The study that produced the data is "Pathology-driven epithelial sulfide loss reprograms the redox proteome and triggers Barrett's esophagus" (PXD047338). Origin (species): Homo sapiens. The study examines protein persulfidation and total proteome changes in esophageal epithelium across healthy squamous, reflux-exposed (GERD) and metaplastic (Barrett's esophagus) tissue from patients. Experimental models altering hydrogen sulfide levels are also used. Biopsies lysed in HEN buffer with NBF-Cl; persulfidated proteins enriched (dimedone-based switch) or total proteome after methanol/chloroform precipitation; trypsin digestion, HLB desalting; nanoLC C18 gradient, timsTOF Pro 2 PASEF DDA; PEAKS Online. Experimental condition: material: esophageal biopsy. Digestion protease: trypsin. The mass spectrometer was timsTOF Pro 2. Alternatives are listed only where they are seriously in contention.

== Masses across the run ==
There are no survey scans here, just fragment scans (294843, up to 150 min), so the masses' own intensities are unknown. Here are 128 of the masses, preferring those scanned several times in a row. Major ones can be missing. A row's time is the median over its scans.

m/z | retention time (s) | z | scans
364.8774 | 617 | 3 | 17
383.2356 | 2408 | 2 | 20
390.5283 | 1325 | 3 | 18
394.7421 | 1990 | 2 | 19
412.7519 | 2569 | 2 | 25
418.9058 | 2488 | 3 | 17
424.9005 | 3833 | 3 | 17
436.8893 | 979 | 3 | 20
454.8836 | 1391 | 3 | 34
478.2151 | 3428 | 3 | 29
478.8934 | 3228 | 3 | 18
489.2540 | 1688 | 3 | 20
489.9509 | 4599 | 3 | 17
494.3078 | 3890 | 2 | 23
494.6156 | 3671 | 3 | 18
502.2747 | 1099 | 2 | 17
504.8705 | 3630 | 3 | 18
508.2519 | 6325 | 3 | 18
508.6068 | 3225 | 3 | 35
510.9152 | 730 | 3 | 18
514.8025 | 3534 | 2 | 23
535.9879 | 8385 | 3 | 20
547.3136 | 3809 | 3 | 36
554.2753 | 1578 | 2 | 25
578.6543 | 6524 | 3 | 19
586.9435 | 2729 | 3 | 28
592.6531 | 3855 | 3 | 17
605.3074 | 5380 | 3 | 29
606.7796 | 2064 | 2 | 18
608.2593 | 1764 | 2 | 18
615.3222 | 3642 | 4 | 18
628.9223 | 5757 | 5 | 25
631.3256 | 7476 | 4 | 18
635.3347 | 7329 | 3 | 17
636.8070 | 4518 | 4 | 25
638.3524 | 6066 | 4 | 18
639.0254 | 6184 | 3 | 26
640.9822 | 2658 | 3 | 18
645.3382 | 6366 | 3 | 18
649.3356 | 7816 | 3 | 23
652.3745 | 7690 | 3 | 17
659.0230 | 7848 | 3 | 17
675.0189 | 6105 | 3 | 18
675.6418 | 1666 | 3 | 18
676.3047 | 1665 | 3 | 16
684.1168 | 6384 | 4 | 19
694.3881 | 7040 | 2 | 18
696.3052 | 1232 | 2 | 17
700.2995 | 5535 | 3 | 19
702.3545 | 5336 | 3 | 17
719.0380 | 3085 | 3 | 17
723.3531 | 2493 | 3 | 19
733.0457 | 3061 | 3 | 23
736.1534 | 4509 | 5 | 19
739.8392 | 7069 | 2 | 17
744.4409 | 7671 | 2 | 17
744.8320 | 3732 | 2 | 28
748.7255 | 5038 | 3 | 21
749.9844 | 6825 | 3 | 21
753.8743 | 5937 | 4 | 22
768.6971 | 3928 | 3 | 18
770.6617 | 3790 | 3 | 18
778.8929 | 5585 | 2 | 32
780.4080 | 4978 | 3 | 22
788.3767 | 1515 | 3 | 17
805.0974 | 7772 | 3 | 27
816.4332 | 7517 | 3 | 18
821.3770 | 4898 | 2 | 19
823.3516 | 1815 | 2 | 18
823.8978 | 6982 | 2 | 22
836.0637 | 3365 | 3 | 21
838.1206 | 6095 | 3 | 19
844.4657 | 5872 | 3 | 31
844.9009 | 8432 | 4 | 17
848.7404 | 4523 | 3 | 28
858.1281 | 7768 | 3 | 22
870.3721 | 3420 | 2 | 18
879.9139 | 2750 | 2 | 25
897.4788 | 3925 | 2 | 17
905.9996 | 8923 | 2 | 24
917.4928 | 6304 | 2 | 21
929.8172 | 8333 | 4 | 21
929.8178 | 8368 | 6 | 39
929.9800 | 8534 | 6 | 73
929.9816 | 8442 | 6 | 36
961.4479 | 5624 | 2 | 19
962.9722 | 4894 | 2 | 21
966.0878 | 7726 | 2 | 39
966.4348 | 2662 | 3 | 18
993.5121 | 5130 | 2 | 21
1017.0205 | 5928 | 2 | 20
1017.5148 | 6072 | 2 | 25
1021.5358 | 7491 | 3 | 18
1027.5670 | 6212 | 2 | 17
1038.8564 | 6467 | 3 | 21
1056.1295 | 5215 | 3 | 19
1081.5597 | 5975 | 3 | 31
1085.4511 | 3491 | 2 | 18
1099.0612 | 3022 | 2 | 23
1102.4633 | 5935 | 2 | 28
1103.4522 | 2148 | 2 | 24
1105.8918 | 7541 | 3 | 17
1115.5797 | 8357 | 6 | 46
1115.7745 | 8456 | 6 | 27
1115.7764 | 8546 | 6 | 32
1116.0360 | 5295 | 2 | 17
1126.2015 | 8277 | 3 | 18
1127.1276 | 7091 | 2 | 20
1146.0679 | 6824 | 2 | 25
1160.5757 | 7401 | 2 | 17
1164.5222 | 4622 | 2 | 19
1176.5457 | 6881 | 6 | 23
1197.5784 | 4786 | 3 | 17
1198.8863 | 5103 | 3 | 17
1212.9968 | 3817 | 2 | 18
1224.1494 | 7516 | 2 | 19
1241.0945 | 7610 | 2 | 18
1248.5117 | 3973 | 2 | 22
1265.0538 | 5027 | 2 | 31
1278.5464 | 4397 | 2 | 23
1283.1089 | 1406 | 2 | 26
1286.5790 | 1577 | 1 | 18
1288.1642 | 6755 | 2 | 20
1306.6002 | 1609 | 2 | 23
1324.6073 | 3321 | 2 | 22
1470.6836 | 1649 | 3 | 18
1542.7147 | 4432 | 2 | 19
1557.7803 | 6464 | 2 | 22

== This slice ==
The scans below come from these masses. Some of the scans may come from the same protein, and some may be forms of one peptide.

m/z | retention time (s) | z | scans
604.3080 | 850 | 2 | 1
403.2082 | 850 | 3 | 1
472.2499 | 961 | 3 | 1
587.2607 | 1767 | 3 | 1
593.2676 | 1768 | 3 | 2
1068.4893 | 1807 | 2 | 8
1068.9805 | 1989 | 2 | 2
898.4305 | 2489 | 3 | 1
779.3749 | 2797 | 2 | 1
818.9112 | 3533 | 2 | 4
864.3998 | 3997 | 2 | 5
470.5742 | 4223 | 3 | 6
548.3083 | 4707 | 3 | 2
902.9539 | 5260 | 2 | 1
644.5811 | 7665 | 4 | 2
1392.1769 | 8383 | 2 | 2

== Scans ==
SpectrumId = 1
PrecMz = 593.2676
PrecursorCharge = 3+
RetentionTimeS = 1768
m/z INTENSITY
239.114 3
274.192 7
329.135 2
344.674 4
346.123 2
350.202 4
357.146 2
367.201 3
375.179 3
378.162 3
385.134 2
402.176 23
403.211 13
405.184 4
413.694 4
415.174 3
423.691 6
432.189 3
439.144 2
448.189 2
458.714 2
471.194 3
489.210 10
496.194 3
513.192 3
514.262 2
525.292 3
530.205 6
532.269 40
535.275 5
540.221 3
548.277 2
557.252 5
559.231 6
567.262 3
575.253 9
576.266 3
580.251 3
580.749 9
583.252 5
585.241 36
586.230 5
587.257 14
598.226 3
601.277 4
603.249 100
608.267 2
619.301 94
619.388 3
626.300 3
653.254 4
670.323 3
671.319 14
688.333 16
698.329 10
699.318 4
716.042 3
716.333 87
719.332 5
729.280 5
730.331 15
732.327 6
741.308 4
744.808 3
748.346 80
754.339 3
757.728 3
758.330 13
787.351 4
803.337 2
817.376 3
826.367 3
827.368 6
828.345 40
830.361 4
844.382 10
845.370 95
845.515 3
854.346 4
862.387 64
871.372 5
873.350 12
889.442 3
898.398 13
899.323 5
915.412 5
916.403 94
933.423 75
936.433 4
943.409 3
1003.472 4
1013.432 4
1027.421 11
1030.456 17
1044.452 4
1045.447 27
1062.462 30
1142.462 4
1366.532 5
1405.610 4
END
Match: THYSNIEANESEEVR
Est. probability: 99%
Protein: Calpain small subunit 1 (CAPNS1, P04632)
Peak labels: b2 (239.114) | int. ESE (346.123) | b3 (402.176) | b8^2 (458.714) | b4-H2O (471.194) | b4 (489.210) | y4-H2O (514.262) | y4 (532.269) | a5 (575.253) | b10^2 (580.251) | b5-H2O (585.241) | b5-NH3 (586.230) | parent-H2O^3 (587.257) | b5 (603.249) | y5 (619.301) | b6-H2O (698.329) | b6 (716.333) | y6-H2O (730.331) | y6 (748.346) | a7 (817.376) | b7-H2O (827.368) | b7-NH3 (828.345) | y14-NH3^2 (830.361) | y7-H2O (844.382) | b7 (845.370) | y7 (862.387) | b8-H2O (898.398) | y8-H2O (915.412) | b8 (916.403) | y8 (933.423) | b9-NH3 (1013.432) | b9 (1030.456) | y9-H2O (1044.452) | y9-NH3 (1045.447) | y9 (1062.462) | b10-NH3 (1142.462)

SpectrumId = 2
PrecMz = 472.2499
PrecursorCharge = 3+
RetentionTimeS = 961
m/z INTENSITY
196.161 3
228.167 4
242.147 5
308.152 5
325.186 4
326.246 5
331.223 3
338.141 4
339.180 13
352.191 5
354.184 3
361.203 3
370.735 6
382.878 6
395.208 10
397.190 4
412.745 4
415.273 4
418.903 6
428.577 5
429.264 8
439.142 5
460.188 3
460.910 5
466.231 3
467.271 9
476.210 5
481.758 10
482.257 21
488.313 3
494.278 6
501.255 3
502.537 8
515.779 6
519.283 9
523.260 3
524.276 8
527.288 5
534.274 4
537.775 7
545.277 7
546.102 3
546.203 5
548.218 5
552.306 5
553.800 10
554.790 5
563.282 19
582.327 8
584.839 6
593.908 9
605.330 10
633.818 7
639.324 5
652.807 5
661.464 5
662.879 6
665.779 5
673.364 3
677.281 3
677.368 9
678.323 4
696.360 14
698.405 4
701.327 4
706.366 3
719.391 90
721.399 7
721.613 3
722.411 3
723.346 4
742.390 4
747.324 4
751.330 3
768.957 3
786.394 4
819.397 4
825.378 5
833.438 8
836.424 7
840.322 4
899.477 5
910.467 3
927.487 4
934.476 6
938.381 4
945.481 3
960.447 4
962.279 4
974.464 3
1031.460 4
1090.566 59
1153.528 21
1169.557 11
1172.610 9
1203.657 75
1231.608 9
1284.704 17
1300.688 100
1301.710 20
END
Match: NPLQKDPQYRR
Est. probability: 90%
Protein: Protein phosphatase 1 regulatory subunit 7 (PPP1R7, Q15435)
Peak labels: b3-NH3 (308.152) | b3 (325.186) | y2 (331.223) | y7^2 (481.758) | y3 (494.278) | int. PQYR (545.277) | b6 (696.360) | y5 (719.391) | y7-NH3 (945.481) | y8 (1090.566) | y9 (1203.657) | y10 (1300.688)

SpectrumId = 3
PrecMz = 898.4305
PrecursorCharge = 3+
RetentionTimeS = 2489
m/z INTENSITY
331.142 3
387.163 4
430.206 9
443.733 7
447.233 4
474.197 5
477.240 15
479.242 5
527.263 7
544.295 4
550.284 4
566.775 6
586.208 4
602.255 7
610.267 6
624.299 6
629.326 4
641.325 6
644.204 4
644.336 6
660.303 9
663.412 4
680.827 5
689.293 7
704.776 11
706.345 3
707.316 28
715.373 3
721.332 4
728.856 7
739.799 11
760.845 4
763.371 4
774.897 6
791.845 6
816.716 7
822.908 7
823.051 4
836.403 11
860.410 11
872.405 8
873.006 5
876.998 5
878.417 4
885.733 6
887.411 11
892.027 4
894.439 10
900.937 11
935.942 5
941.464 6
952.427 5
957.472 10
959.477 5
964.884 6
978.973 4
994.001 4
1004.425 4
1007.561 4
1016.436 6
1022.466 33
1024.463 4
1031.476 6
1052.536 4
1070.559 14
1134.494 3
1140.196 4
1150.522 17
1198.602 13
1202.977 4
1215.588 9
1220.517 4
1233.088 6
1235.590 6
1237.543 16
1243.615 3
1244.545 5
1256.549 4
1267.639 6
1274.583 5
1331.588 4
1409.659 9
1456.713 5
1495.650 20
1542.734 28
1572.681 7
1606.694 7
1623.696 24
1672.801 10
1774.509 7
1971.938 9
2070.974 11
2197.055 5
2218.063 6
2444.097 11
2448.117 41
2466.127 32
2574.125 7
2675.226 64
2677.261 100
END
Match: VQW[+15.9949]KVDNALQSGNSQESVTEQDSK
Est. probability: 40%
Alternative assignments: something unlisted (prob. 60%)
Protein: Immunoglobulin kappa light chain (P0DOX7) (or a close relative), if the peptide is right
Peak labels: int. QSGN (387.163) | b3 (430.206) | b7^2 (443.733) | b8^2 (479.242) | b9-NH3^2 (527.263) | y11-H2O^2 (610.267) | y6 (707.316) | b13^2 (728.856) | b14-H2O^2 (763.371) | b15^2 (836.403) | b16^2 (900.937) | b17-NH3^2 (935.942) | y18-H2O^2 (952.427) | b8 (957.472) | y9 (1022.466) | b9-H2O (1052.536) | b9 (1070.559) | y10 (1150.522) | b10 (1198.602) | y11-NH3 (1220.517) | y11 (1237.543) | b11-H2O (1267.639) | b13 (1456.713) | y14 (1495.650) | y15-NH3 (1606.694) | y15 (1623.696) | b19-NH3 (2070.974) | y22-H2O (2448.117) | y22 (2466.127)

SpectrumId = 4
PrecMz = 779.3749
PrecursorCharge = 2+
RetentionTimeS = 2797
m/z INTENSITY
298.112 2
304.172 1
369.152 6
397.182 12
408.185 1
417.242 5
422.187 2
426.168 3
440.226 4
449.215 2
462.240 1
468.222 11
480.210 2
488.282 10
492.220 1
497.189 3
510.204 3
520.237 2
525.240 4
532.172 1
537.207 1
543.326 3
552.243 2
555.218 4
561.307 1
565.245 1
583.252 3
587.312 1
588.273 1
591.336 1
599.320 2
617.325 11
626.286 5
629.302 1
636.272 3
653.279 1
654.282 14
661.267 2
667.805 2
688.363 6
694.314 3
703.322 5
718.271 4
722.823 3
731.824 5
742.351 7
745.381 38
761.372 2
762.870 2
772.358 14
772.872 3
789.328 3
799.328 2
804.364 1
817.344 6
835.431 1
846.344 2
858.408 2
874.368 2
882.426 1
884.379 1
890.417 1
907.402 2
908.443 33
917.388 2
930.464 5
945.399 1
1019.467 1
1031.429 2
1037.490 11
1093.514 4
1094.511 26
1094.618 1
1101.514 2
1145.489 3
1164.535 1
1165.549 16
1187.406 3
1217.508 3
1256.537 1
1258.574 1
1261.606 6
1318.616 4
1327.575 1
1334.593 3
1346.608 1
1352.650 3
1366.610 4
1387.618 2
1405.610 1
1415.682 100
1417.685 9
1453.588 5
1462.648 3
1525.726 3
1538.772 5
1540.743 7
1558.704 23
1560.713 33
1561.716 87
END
Match: AAPGPAYEEEGTPLR
Est. probability: 99%
Protein: Innate immunity activator protein (INAVA, Q3KP66)
Peak labels: y5 (543.326) | y8 (930.464) | y9 (1093.514) | y11 (1261.606) | y12 (1318.616) | y13 (1415.682)

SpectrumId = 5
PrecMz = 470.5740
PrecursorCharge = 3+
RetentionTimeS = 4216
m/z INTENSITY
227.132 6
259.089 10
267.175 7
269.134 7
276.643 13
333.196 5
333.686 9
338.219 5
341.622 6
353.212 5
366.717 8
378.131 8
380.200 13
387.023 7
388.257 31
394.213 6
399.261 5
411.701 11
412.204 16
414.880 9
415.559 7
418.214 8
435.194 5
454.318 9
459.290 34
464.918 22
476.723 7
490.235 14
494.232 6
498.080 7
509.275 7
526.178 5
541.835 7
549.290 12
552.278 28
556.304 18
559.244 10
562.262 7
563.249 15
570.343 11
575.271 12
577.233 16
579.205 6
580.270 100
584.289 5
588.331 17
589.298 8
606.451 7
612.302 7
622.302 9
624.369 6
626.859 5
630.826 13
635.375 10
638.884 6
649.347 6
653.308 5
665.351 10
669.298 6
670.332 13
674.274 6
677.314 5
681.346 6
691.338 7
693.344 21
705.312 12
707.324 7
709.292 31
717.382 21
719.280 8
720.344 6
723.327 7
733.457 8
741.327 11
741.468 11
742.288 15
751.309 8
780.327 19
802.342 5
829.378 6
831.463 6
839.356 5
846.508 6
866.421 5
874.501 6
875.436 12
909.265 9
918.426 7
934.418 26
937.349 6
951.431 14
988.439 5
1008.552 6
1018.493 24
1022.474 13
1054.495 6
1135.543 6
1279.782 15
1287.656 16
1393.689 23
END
Match: SM[+15.9949]QAKM[+15.9949]LEQRR
Est. probability: 80%
Alternative assignments: something unlisted (prob. 20%)
Protein: IQ domain-containing protein F6 (IQCF6, A8MYZ5), if the peptide is right
Peak labels: b7^2 (411.701) | b5 (562.262) | y4 (588.331) | b6 (709.292) | b8-NH3 (934.418) | b8 (951.431)

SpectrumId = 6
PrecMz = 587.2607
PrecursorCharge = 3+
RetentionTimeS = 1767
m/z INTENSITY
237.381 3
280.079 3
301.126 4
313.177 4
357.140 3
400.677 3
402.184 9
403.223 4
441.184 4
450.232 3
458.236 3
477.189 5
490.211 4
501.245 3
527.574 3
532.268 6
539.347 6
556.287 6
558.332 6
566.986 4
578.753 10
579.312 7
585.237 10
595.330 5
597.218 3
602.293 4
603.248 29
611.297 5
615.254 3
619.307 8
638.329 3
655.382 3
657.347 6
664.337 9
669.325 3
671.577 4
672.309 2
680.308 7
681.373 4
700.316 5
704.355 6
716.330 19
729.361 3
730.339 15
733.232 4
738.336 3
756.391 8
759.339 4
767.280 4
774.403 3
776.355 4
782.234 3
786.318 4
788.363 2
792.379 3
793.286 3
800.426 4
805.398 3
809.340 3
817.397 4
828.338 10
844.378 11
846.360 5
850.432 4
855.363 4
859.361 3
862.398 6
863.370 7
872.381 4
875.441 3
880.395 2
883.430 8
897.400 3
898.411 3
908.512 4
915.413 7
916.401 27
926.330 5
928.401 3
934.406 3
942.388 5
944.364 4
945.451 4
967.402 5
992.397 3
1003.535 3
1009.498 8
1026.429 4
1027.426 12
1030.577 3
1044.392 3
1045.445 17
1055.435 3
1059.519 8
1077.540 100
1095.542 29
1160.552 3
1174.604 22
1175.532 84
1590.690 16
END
Compared with scan 1, the neutral mass is about 18.02 Da lighter. Recurring here: that scan's b3, b5, b6, b8, y4 and y5. Shifted by that mass: scan 1's y6 to 730.339, y7 to 844.378, y8 to 915.413.
Match: THYSNIEANE[-18.0106]SEEVR
Est. probability: 80%
Alternative assignments: THYSNIEANES[-18.0106]EEVR (prob. 5%)
Localization is not certain.
Protein: Calpain small subunit 1 (CAPNS1, P04632)
Peak labels, assuming the first: b3 (402.184) | y3 (403.223) | y4 (532.268) | b5-H2O (585.237) | b5 (603.248) | y5 (619.307) | b6 (716.330) | y6 (730.339) | b7-NH3 (828.338) | y7 (844.378) | parent^2 (880.395) | y8-H2O (897.400) | b8-H2O (898.411) | y8 (915.413) | b8 (916.401) | y9-H2O (1026.429) | y9-NH3 (1027.426)

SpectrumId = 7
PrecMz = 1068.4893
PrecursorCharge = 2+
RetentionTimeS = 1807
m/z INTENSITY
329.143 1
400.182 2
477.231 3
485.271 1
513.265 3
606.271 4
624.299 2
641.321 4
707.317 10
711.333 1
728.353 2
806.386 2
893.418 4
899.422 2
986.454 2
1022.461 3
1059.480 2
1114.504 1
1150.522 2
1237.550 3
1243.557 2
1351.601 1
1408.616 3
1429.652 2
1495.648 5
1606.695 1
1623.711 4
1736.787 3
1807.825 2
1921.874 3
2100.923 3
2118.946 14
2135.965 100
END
Match: VDNALQSGNSQESVTEQDSK
Est. probability: 99%
Protein: Immunoglobulin kappa light chain (P0DOX7) (or a close relative)
Peak labels: b3 (329.143) | b4 (400.182) | y4 (477.231) | a5 (485.271) | b5 (513.265) | y5 (606.271) | b6-NH3 (624.299) | b6 (641.321) | y6 (707.317) | b7-NH3 (711.333) | b7 (728.353) | y7 (806.386) | y8 (893.418) | b9 (899.422) | b10 (986.454) | y9 (1022.461) | parent-H2O^2 (1059.480) | b11 (1114.504) | y10 (1150.522) | y11 (1237.550) | b12 (1243.557) | y12 (1351.601) | y13 (1408.616) | b14 (1429.652) | y14 (1495.648) | y15-NH3 (1606.695) | y15 (1623.711) | y16 (1736.787) | y17 (1807.825) | y18 (1921.874) | parent (2135.965)

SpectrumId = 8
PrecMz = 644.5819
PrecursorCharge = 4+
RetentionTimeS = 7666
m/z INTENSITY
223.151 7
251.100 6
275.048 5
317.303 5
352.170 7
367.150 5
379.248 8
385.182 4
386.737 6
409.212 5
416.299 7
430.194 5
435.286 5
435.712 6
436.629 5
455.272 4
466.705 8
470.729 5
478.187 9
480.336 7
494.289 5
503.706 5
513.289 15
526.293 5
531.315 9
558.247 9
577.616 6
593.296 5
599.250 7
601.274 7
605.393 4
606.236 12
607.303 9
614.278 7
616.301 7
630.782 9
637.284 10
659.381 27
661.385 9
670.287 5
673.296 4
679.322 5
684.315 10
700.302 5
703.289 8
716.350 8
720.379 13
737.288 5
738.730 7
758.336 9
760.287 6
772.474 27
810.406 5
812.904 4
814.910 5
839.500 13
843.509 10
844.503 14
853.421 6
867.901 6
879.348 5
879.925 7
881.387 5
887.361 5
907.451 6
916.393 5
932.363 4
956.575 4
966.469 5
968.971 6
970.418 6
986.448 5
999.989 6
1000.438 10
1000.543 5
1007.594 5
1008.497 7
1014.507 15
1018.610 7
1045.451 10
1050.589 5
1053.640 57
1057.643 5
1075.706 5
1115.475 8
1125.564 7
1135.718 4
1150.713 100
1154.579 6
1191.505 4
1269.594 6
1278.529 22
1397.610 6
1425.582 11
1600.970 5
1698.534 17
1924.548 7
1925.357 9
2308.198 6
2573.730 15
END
Match: FSEAEHWLDYFPPLAIQDLKR
Est. probability: 99%
Protein: Leucine--tRNA ligase, cytoplasmic (LARS1, Q9P2J5)
Peak labels: y6^2 (386.737) | y3 (416.299) | y4 (531.315) | b9^2 (558.247) | b10-H2O^2 (630.782) | y5 (659.381) | y6 (772.474) | y7 (843.509) | b7 (887.361) | y8 (956.575) | b8 (1000.438) | y9 (1053.640) | b9 (1115.475) | y10 (1150.713) | b10 (1278.529)

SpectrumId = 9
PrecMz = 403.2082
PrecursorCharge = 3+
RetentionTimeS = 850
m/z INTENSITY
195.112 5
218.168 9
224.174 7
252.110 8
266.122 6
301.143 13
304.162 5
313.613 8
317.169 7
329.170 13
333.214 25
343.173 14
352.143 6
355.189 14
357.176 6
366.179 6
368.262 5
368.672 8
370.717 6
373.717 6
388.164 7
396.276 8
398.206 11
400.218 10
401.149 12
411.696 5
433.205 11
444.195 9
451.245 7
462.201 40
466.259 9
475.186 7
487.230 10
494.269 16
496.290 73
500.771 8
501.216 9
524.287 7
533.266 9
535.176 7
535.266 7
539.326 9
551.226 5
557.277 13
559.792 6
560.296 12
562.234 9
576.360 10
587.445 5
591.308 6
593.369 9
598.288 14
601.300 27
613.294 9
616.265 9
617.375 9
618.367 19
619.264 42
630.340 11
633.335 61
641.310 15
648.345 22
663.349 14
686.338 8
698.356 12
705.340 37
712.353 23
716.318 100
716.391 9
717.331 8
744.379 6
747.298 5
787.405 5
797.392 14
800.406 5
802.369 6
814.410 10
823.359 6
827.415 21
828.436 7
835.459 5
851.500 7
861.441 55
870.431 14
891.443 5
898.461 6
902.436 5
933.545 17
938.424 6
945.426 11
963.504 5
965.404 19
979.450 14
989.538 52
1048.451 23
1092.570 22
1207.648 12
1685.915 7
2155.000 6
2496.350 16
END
Match: AM[+15.9949]KDIHYSVK
Est. probability: 99%
Protein: Ribosome maturation protein SBDS (SBDS, Q9Y3A5)
Peak labels: y5^2 (317.169) | b3-H2O (329.170) | y3 (333.214) | int. DIH (366.179) | y6^2 (373.717) | int. HYS (388.164) | b4-CH4SO (398.206) | b4-H2O (444.195) | b4 (462.201) | int. HYSV (487.230) | int. KDIH (494.269) | b5-H2O (557.277) | y9-H2O^2 (559.792) | y5 (633.335) | b6-CH4SO (648.345) | b6 (712.353) | y7 (861.441) | b8-NH3 (945.426) | y8 (989.538)

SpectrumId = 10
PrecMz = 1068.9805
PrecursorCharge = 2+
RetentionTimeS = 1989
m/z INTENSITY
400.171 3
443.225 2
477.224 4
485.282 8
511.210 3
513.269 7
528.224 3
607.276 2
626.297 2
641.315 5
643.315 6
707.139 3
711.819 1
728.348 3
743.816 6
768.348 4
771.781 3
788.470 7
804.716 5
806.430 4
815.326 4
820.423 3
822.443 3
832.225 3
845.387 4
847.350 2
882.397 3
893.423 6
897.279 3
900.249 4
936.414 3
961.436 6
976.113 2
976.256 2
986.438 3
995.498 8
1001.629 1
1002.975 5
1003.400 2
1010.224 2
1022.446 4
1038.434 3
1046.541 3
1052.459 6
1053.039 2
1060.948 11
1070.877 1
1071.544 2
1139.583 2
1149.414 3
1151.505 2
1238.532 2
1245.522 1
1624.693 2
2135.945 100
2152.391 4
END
Compared with scan 7, the neutral mass is about 0.98 Da heavier. The peaks in common include that scan's b5, b6, b7, b10, y4, y8 and y9. Moved by the same mass: that scan's y10 to 1151.505, y11 to 1238.532, y15 to 1624.693.
Match: VDNALQSGNSQ[+0.9840]ESVTEQDSK
Est. probability: 85%
Alternative assignments: something unlisted (prob. 15%)
Protein: Immunoglobulin kappa light chain (P0DOX7) (or a close relative)
Peak labels: y4 (477.224) | b5 (513.269) | b6 (641.315) | b7 (728.348) | b8-NH3 (768.348) | b9-NH3 (882.397) | y8 (893.423) | b10 (986.438) | y9 (1022.446) | y10 (1151.505) | y11 (1238.532) | y15 (1624.693)

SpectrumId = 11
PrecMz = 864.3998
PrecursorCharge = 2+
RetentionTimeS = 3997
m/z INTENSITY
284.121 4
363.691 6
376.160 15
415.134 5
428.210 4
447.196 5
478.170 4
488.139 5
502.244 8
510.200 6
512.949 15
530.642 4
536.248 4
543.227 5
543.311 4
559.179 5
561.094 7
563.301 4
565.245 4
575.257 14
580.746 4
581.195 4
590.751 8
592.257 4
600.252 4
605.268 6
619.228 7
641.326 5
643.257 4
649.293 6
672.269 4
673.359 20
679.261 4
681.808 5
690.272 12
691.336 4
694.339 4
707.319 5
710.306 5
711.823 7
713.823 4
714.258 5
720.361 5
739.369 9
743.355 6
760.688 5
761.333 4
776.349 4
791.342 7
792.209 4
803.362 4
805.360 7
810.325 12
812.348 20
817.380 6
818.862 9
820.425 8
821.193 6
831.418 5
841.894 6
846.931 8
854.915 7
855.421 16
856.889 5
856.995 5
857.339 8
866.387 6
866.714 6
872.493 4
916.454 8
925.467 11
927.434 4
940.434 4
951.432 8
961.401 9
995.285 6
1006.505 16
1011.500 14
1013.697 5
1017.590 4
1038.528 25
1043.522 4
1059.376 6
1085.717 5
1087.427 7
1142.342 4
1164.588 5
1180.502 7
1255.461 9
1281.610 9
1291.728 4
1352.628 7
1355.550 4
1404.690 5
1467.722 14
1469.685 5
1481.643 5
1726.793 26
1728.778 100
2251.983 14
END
Match: M[+15.9949]IDAGDALIYM[+15.9949]EPEK
Est. probability: 99%
Protein: Leucine--tRNA ligase, cytoplasmic (LARS1, Q9P2J5)
Peak labels: b3 (376.160) | b4 (447.196) | y4 (502.244) | b6 (619.228) | y5 (649.293) | b7-H2O (672.269) | b7 (690.272) | b8-CH4SO (739.369) | b8 (803.362) | y6 (812.348) | b9 (916.454) | y8 (1038.528) | y11 (1281.610) | y12 (1352.628)

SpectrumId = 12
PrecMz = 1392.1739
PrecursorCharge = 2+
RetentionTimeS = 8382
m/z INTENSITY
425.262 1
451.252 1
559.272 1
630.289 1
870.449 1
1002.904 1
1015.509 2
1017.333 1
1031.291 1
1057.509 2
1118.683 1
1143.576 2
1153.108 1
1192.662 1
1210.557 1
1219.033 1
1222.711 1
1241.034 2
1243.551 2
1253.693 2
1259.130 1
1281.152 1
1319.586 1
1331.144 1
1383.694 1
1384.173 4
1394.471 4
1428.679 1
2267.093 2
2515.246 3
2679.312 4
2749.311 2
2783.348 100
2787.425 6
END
Match: SLDKDGTGQIQVNIQEWLQLTM[+15.9949]YS
Est. probability: 90%
Protein: Calpain small subunit 1 (CAPNS1, P04632)
Peak labels: b5 (559.272) | y5 (630.289) | b10 (1015.509) | y8 (1057.509) | b11 (1143.576) | b23-NH3^2 (1331.144) | parent-NH3^2 (1383.694) | b22 (2515.246) | y23-NH3 (2679.312)

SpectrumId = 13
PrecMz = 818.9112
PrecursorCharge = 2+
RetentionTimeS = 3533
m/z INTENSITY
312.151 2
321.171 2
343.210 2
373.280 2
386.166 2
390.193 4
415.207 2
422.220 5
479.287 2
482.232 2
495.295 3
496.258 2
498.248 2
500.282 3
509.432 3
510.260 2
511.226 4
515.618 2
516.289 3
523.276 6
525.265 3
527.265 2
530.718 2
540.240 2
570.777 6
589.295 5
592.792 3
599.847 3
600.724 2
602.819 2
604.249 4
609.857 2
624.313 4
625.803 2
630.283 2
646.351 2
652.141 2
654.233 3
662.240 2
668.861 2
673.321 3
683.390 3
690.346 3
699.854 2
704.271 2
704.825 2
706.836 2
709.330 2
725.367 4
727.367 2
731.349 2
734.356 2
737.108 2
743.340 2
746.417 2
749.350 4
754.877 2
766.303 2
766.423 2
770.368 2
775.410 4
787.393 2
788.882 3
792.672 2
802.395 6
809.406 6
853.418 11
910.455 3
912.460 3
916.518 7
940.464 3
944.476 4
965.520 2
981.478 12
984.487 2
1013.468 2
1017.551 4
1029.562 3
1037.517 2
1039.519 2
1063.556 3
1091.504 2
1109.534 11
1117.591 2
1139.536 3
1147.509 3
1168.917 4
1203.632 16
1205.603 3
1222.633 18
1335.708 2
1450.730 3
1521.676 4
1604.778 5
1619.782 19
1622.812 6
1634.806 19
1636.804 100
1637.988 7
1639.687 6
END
Match: unidentified
Seems to contain ions of: WNLLQQQTTTTSSK/2 at m/z 818.42, with y5 (523.276) | y7 (725.367) | y9 (981.478) | y11 (1222.633) | y12 (1335.708)

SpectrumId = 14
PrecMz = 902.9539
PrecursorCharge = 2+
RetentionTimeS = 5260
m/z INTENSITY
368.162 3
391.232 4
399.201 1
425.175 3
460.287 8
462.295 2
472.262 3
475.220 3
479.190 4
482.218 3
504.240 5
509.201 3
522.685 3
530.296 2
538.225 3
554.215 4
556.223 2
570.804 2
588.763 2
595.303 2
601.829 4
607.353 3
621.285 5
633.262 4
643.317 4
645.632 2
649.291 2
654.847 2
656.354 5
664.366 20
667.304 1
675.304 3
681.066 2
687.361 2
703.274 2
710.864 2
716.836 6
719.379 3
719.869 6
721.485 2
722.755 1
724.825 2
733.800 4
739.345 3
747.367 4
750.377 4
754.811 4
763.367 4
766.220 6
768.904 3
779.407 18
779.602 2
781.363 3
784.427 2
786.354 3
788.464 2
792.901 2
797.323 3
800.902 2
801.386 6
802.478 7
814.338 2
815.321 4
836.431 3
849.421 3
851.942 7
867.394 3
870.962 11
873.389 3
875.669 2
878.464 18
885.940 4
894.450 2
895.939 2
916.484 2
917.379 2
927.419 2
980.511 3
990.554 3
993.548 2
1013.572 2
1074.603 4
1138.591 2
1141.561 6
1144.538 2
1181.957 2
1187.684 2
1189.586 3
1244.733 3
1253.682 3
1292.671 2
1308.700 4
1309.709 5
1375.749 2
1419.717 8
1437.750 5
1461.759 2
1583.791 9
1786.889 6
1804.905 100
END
Match: GFYEGIM[+15.9949]LVDGFKGQK
Est. probability: 99%
Protein: Leucine--tRNA ligase, cytoplasmic (LARS1, Q9P2J5)
Peak labels: b3 (368.162) | y4 (460.287) | int. M[+15.9949]LVD (475.220) | b4-H2O (479.190) | b5 (554.215) | y5 (607.353) | b6-H2O (649.291) | y12^2 (654.847) | y6 (664.366) | b6 (667.304) | y13-NH3^2 (710.864) | y13^2 (719.379) | y14-CH4SO^2 (768.904) | y7 (779.407) | y14^2 (800.902) | b7 (814.338) | y8 (878.464) | parent-NH3^2 (894.450) | b8 (927.419) | y10 (1138.591) | y12 (1308.700) | y12 13C (1309.709) | y13-H2O (1419.717) | y13 (1437.750) | y14-NH3 (1583.791)

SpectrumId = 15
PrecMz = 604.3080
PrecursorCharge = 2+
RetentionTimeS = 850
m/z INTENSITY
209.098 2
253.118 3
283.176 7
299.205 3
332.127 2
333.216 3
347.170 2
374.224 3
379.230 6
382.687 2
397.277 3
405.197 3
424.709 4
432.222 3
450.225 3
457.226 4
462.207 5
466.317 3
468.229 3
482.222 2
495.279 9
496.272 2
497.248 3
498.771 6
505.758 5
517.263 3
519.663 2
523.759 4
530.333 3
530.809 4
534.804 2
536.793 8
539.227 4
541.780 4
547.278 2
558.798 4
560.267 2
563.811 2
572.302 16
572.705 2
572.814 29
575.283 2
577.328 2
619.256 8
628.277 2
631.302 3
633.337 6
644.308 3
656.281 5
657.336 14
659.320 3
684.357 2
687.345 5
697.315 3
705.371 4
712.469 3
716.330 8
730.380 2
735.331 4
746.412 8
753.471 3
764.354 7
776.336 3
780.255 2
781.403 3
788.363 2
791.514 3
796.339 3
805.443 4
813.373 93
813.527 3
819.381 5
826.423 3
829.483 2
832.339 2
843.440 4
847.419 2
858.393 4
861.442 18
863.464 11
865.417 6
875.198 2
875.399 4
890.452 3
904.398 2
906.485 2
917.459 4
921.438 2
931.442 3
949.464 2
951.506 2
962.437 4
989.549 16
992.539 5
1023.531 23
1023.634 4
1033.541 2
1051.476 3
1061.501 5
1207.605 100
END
The same neutral mass as scan 9, at another charge and at about the same time. The peaks in common include that scan's b4, y3, y5, y7 and y8.
Match: AM[+15.9949]KDIHYSVK
Est. probability: 90%
Protein: Ribosome maturation protein SBDS (SBDS, Q9Y3A5)
Peak labels: b3-CH4SO (283.176) | y3 (333.216) | b3 (347.170) | b4 (462.207) | y8^2 (495.279) | y4 (496.272) | b5 (575.283) | y5 (633.337) | y6 (746.412) | y7-H2O (843.440) | b7-NH3 (858.393) | y7 (861.442) | b7 (875.399) | b8 (962.437) | y8 (989.549) | b9 (1061.501) | parent (1207.605)

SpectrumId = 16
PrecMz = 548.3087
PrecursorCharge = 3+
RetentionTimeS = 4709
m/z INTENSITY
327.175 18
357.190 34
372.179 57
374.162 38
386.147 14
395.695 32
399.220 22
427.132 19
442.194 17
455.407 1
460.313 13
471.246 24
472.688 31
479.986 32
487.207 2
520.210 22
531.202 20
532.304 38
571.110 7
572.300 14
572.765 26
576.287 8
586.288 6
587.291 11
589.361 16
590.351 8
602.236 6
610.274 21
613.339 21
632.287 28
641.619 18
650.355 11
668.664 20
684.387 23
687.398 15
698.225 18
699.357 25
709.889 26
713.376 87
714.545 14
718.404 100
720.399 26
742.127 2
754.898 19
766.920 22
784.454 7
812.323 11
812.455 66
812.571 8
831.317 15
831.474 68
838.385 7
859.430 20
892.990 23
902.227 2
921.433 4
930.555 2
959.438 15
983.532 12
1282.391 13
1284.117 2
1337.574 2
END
Match: LIKGDGEVLEEIVTK
Est. probability: 90%
Protein: ADP-ribosylation factor-like protein 6-interacting protein 4 (ARL6IP4, Q66PJ3)
Peak labels: b7^2 (357.190) | int. LEE (372.179) | y4 (460.313) | int. EVLE (471.246) | y5 (589.361) | b7 (713.376) | y6 (718.404) | a8 (784.454) | b8 (812.455) | y7 (831.474) | y8 (930.555)

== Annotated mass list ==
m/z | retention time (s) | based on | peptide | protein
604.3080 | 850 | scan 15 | AM[+15.9949]KDIHYSVK | SBDS
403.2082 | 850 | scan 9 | AM[+15.9949]KDIHYSVK | SBDS
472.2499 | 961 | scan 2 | NPLQKDPQYRR | PPP1R7
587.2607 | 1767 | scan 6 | THYSNIEANE[-18.0106]SEEVR (site uncertain) | CAPNS1
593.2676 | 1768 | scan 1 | THYSNIEANESEEVR | CAPNS1
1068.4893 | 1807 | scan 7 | VDNALQSGNSQESVTEQDSK | Immunoglobulin kappa light chain (P0DOX7) (or a close relative)
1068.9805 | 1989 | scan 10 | VDNALQSGNSQ[+0.9840]ESVTEQDSK | Immunoglobulin kappa light chain (P0DOX7) (or a close relative)
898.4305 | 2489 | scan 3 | VQW[+15.9949]KVDNALQSGNSQESVTEQDSK (only a guess) | Immunoglobulin kappa light chain (P0DOX7) (or a close relative), if the peptide is right
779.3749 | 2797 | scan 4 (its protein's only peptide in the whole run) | AAPGPAYEEEGTPLR | INAVA (rests on one peptide)
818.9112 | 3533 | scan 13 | unlabelled | -
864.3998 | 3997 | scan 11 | M[+15.9949]IDAGDALIYM[+15.9949]EPEK | LARS1
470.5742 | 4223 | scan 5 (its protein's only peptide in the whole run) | SM[+15.9949]QAKM[+15.9949]LEQRR (uncertain) | IQCF6, if the peptide is right (rests on one peptide)
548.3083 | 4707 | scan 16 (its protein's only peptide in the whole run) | LIKGDGEVLEEIVTK | ARL6IP4 (rests on one peptide)
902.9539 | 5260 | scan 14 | GFYEGIM[+15.9949]LVDGFKGQK | LARS1
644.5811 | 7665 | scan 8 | FSEAEHWLDYFPPLAIQDLKR | LARS1
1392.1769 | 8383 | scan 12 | SLDKDGTGQIQVNIQEWLQLTM[+15.9949]YS | CAPNS1

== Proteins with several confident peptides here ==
- Scans 1, 6 and 12: 2 peptides of Calpain small subunit 1 (CAPNS1, P04632). These scans cover residues 85-99 and 245-268 of its 268 residues.
- Scans 8, 11 and 14: 3 peptides of Leucine--tRNA ligase, cytoplasmic (LARS1, Q9P2J5). These scans cover residues 174-194, 471-486 and 498-512 of its 1176 residues.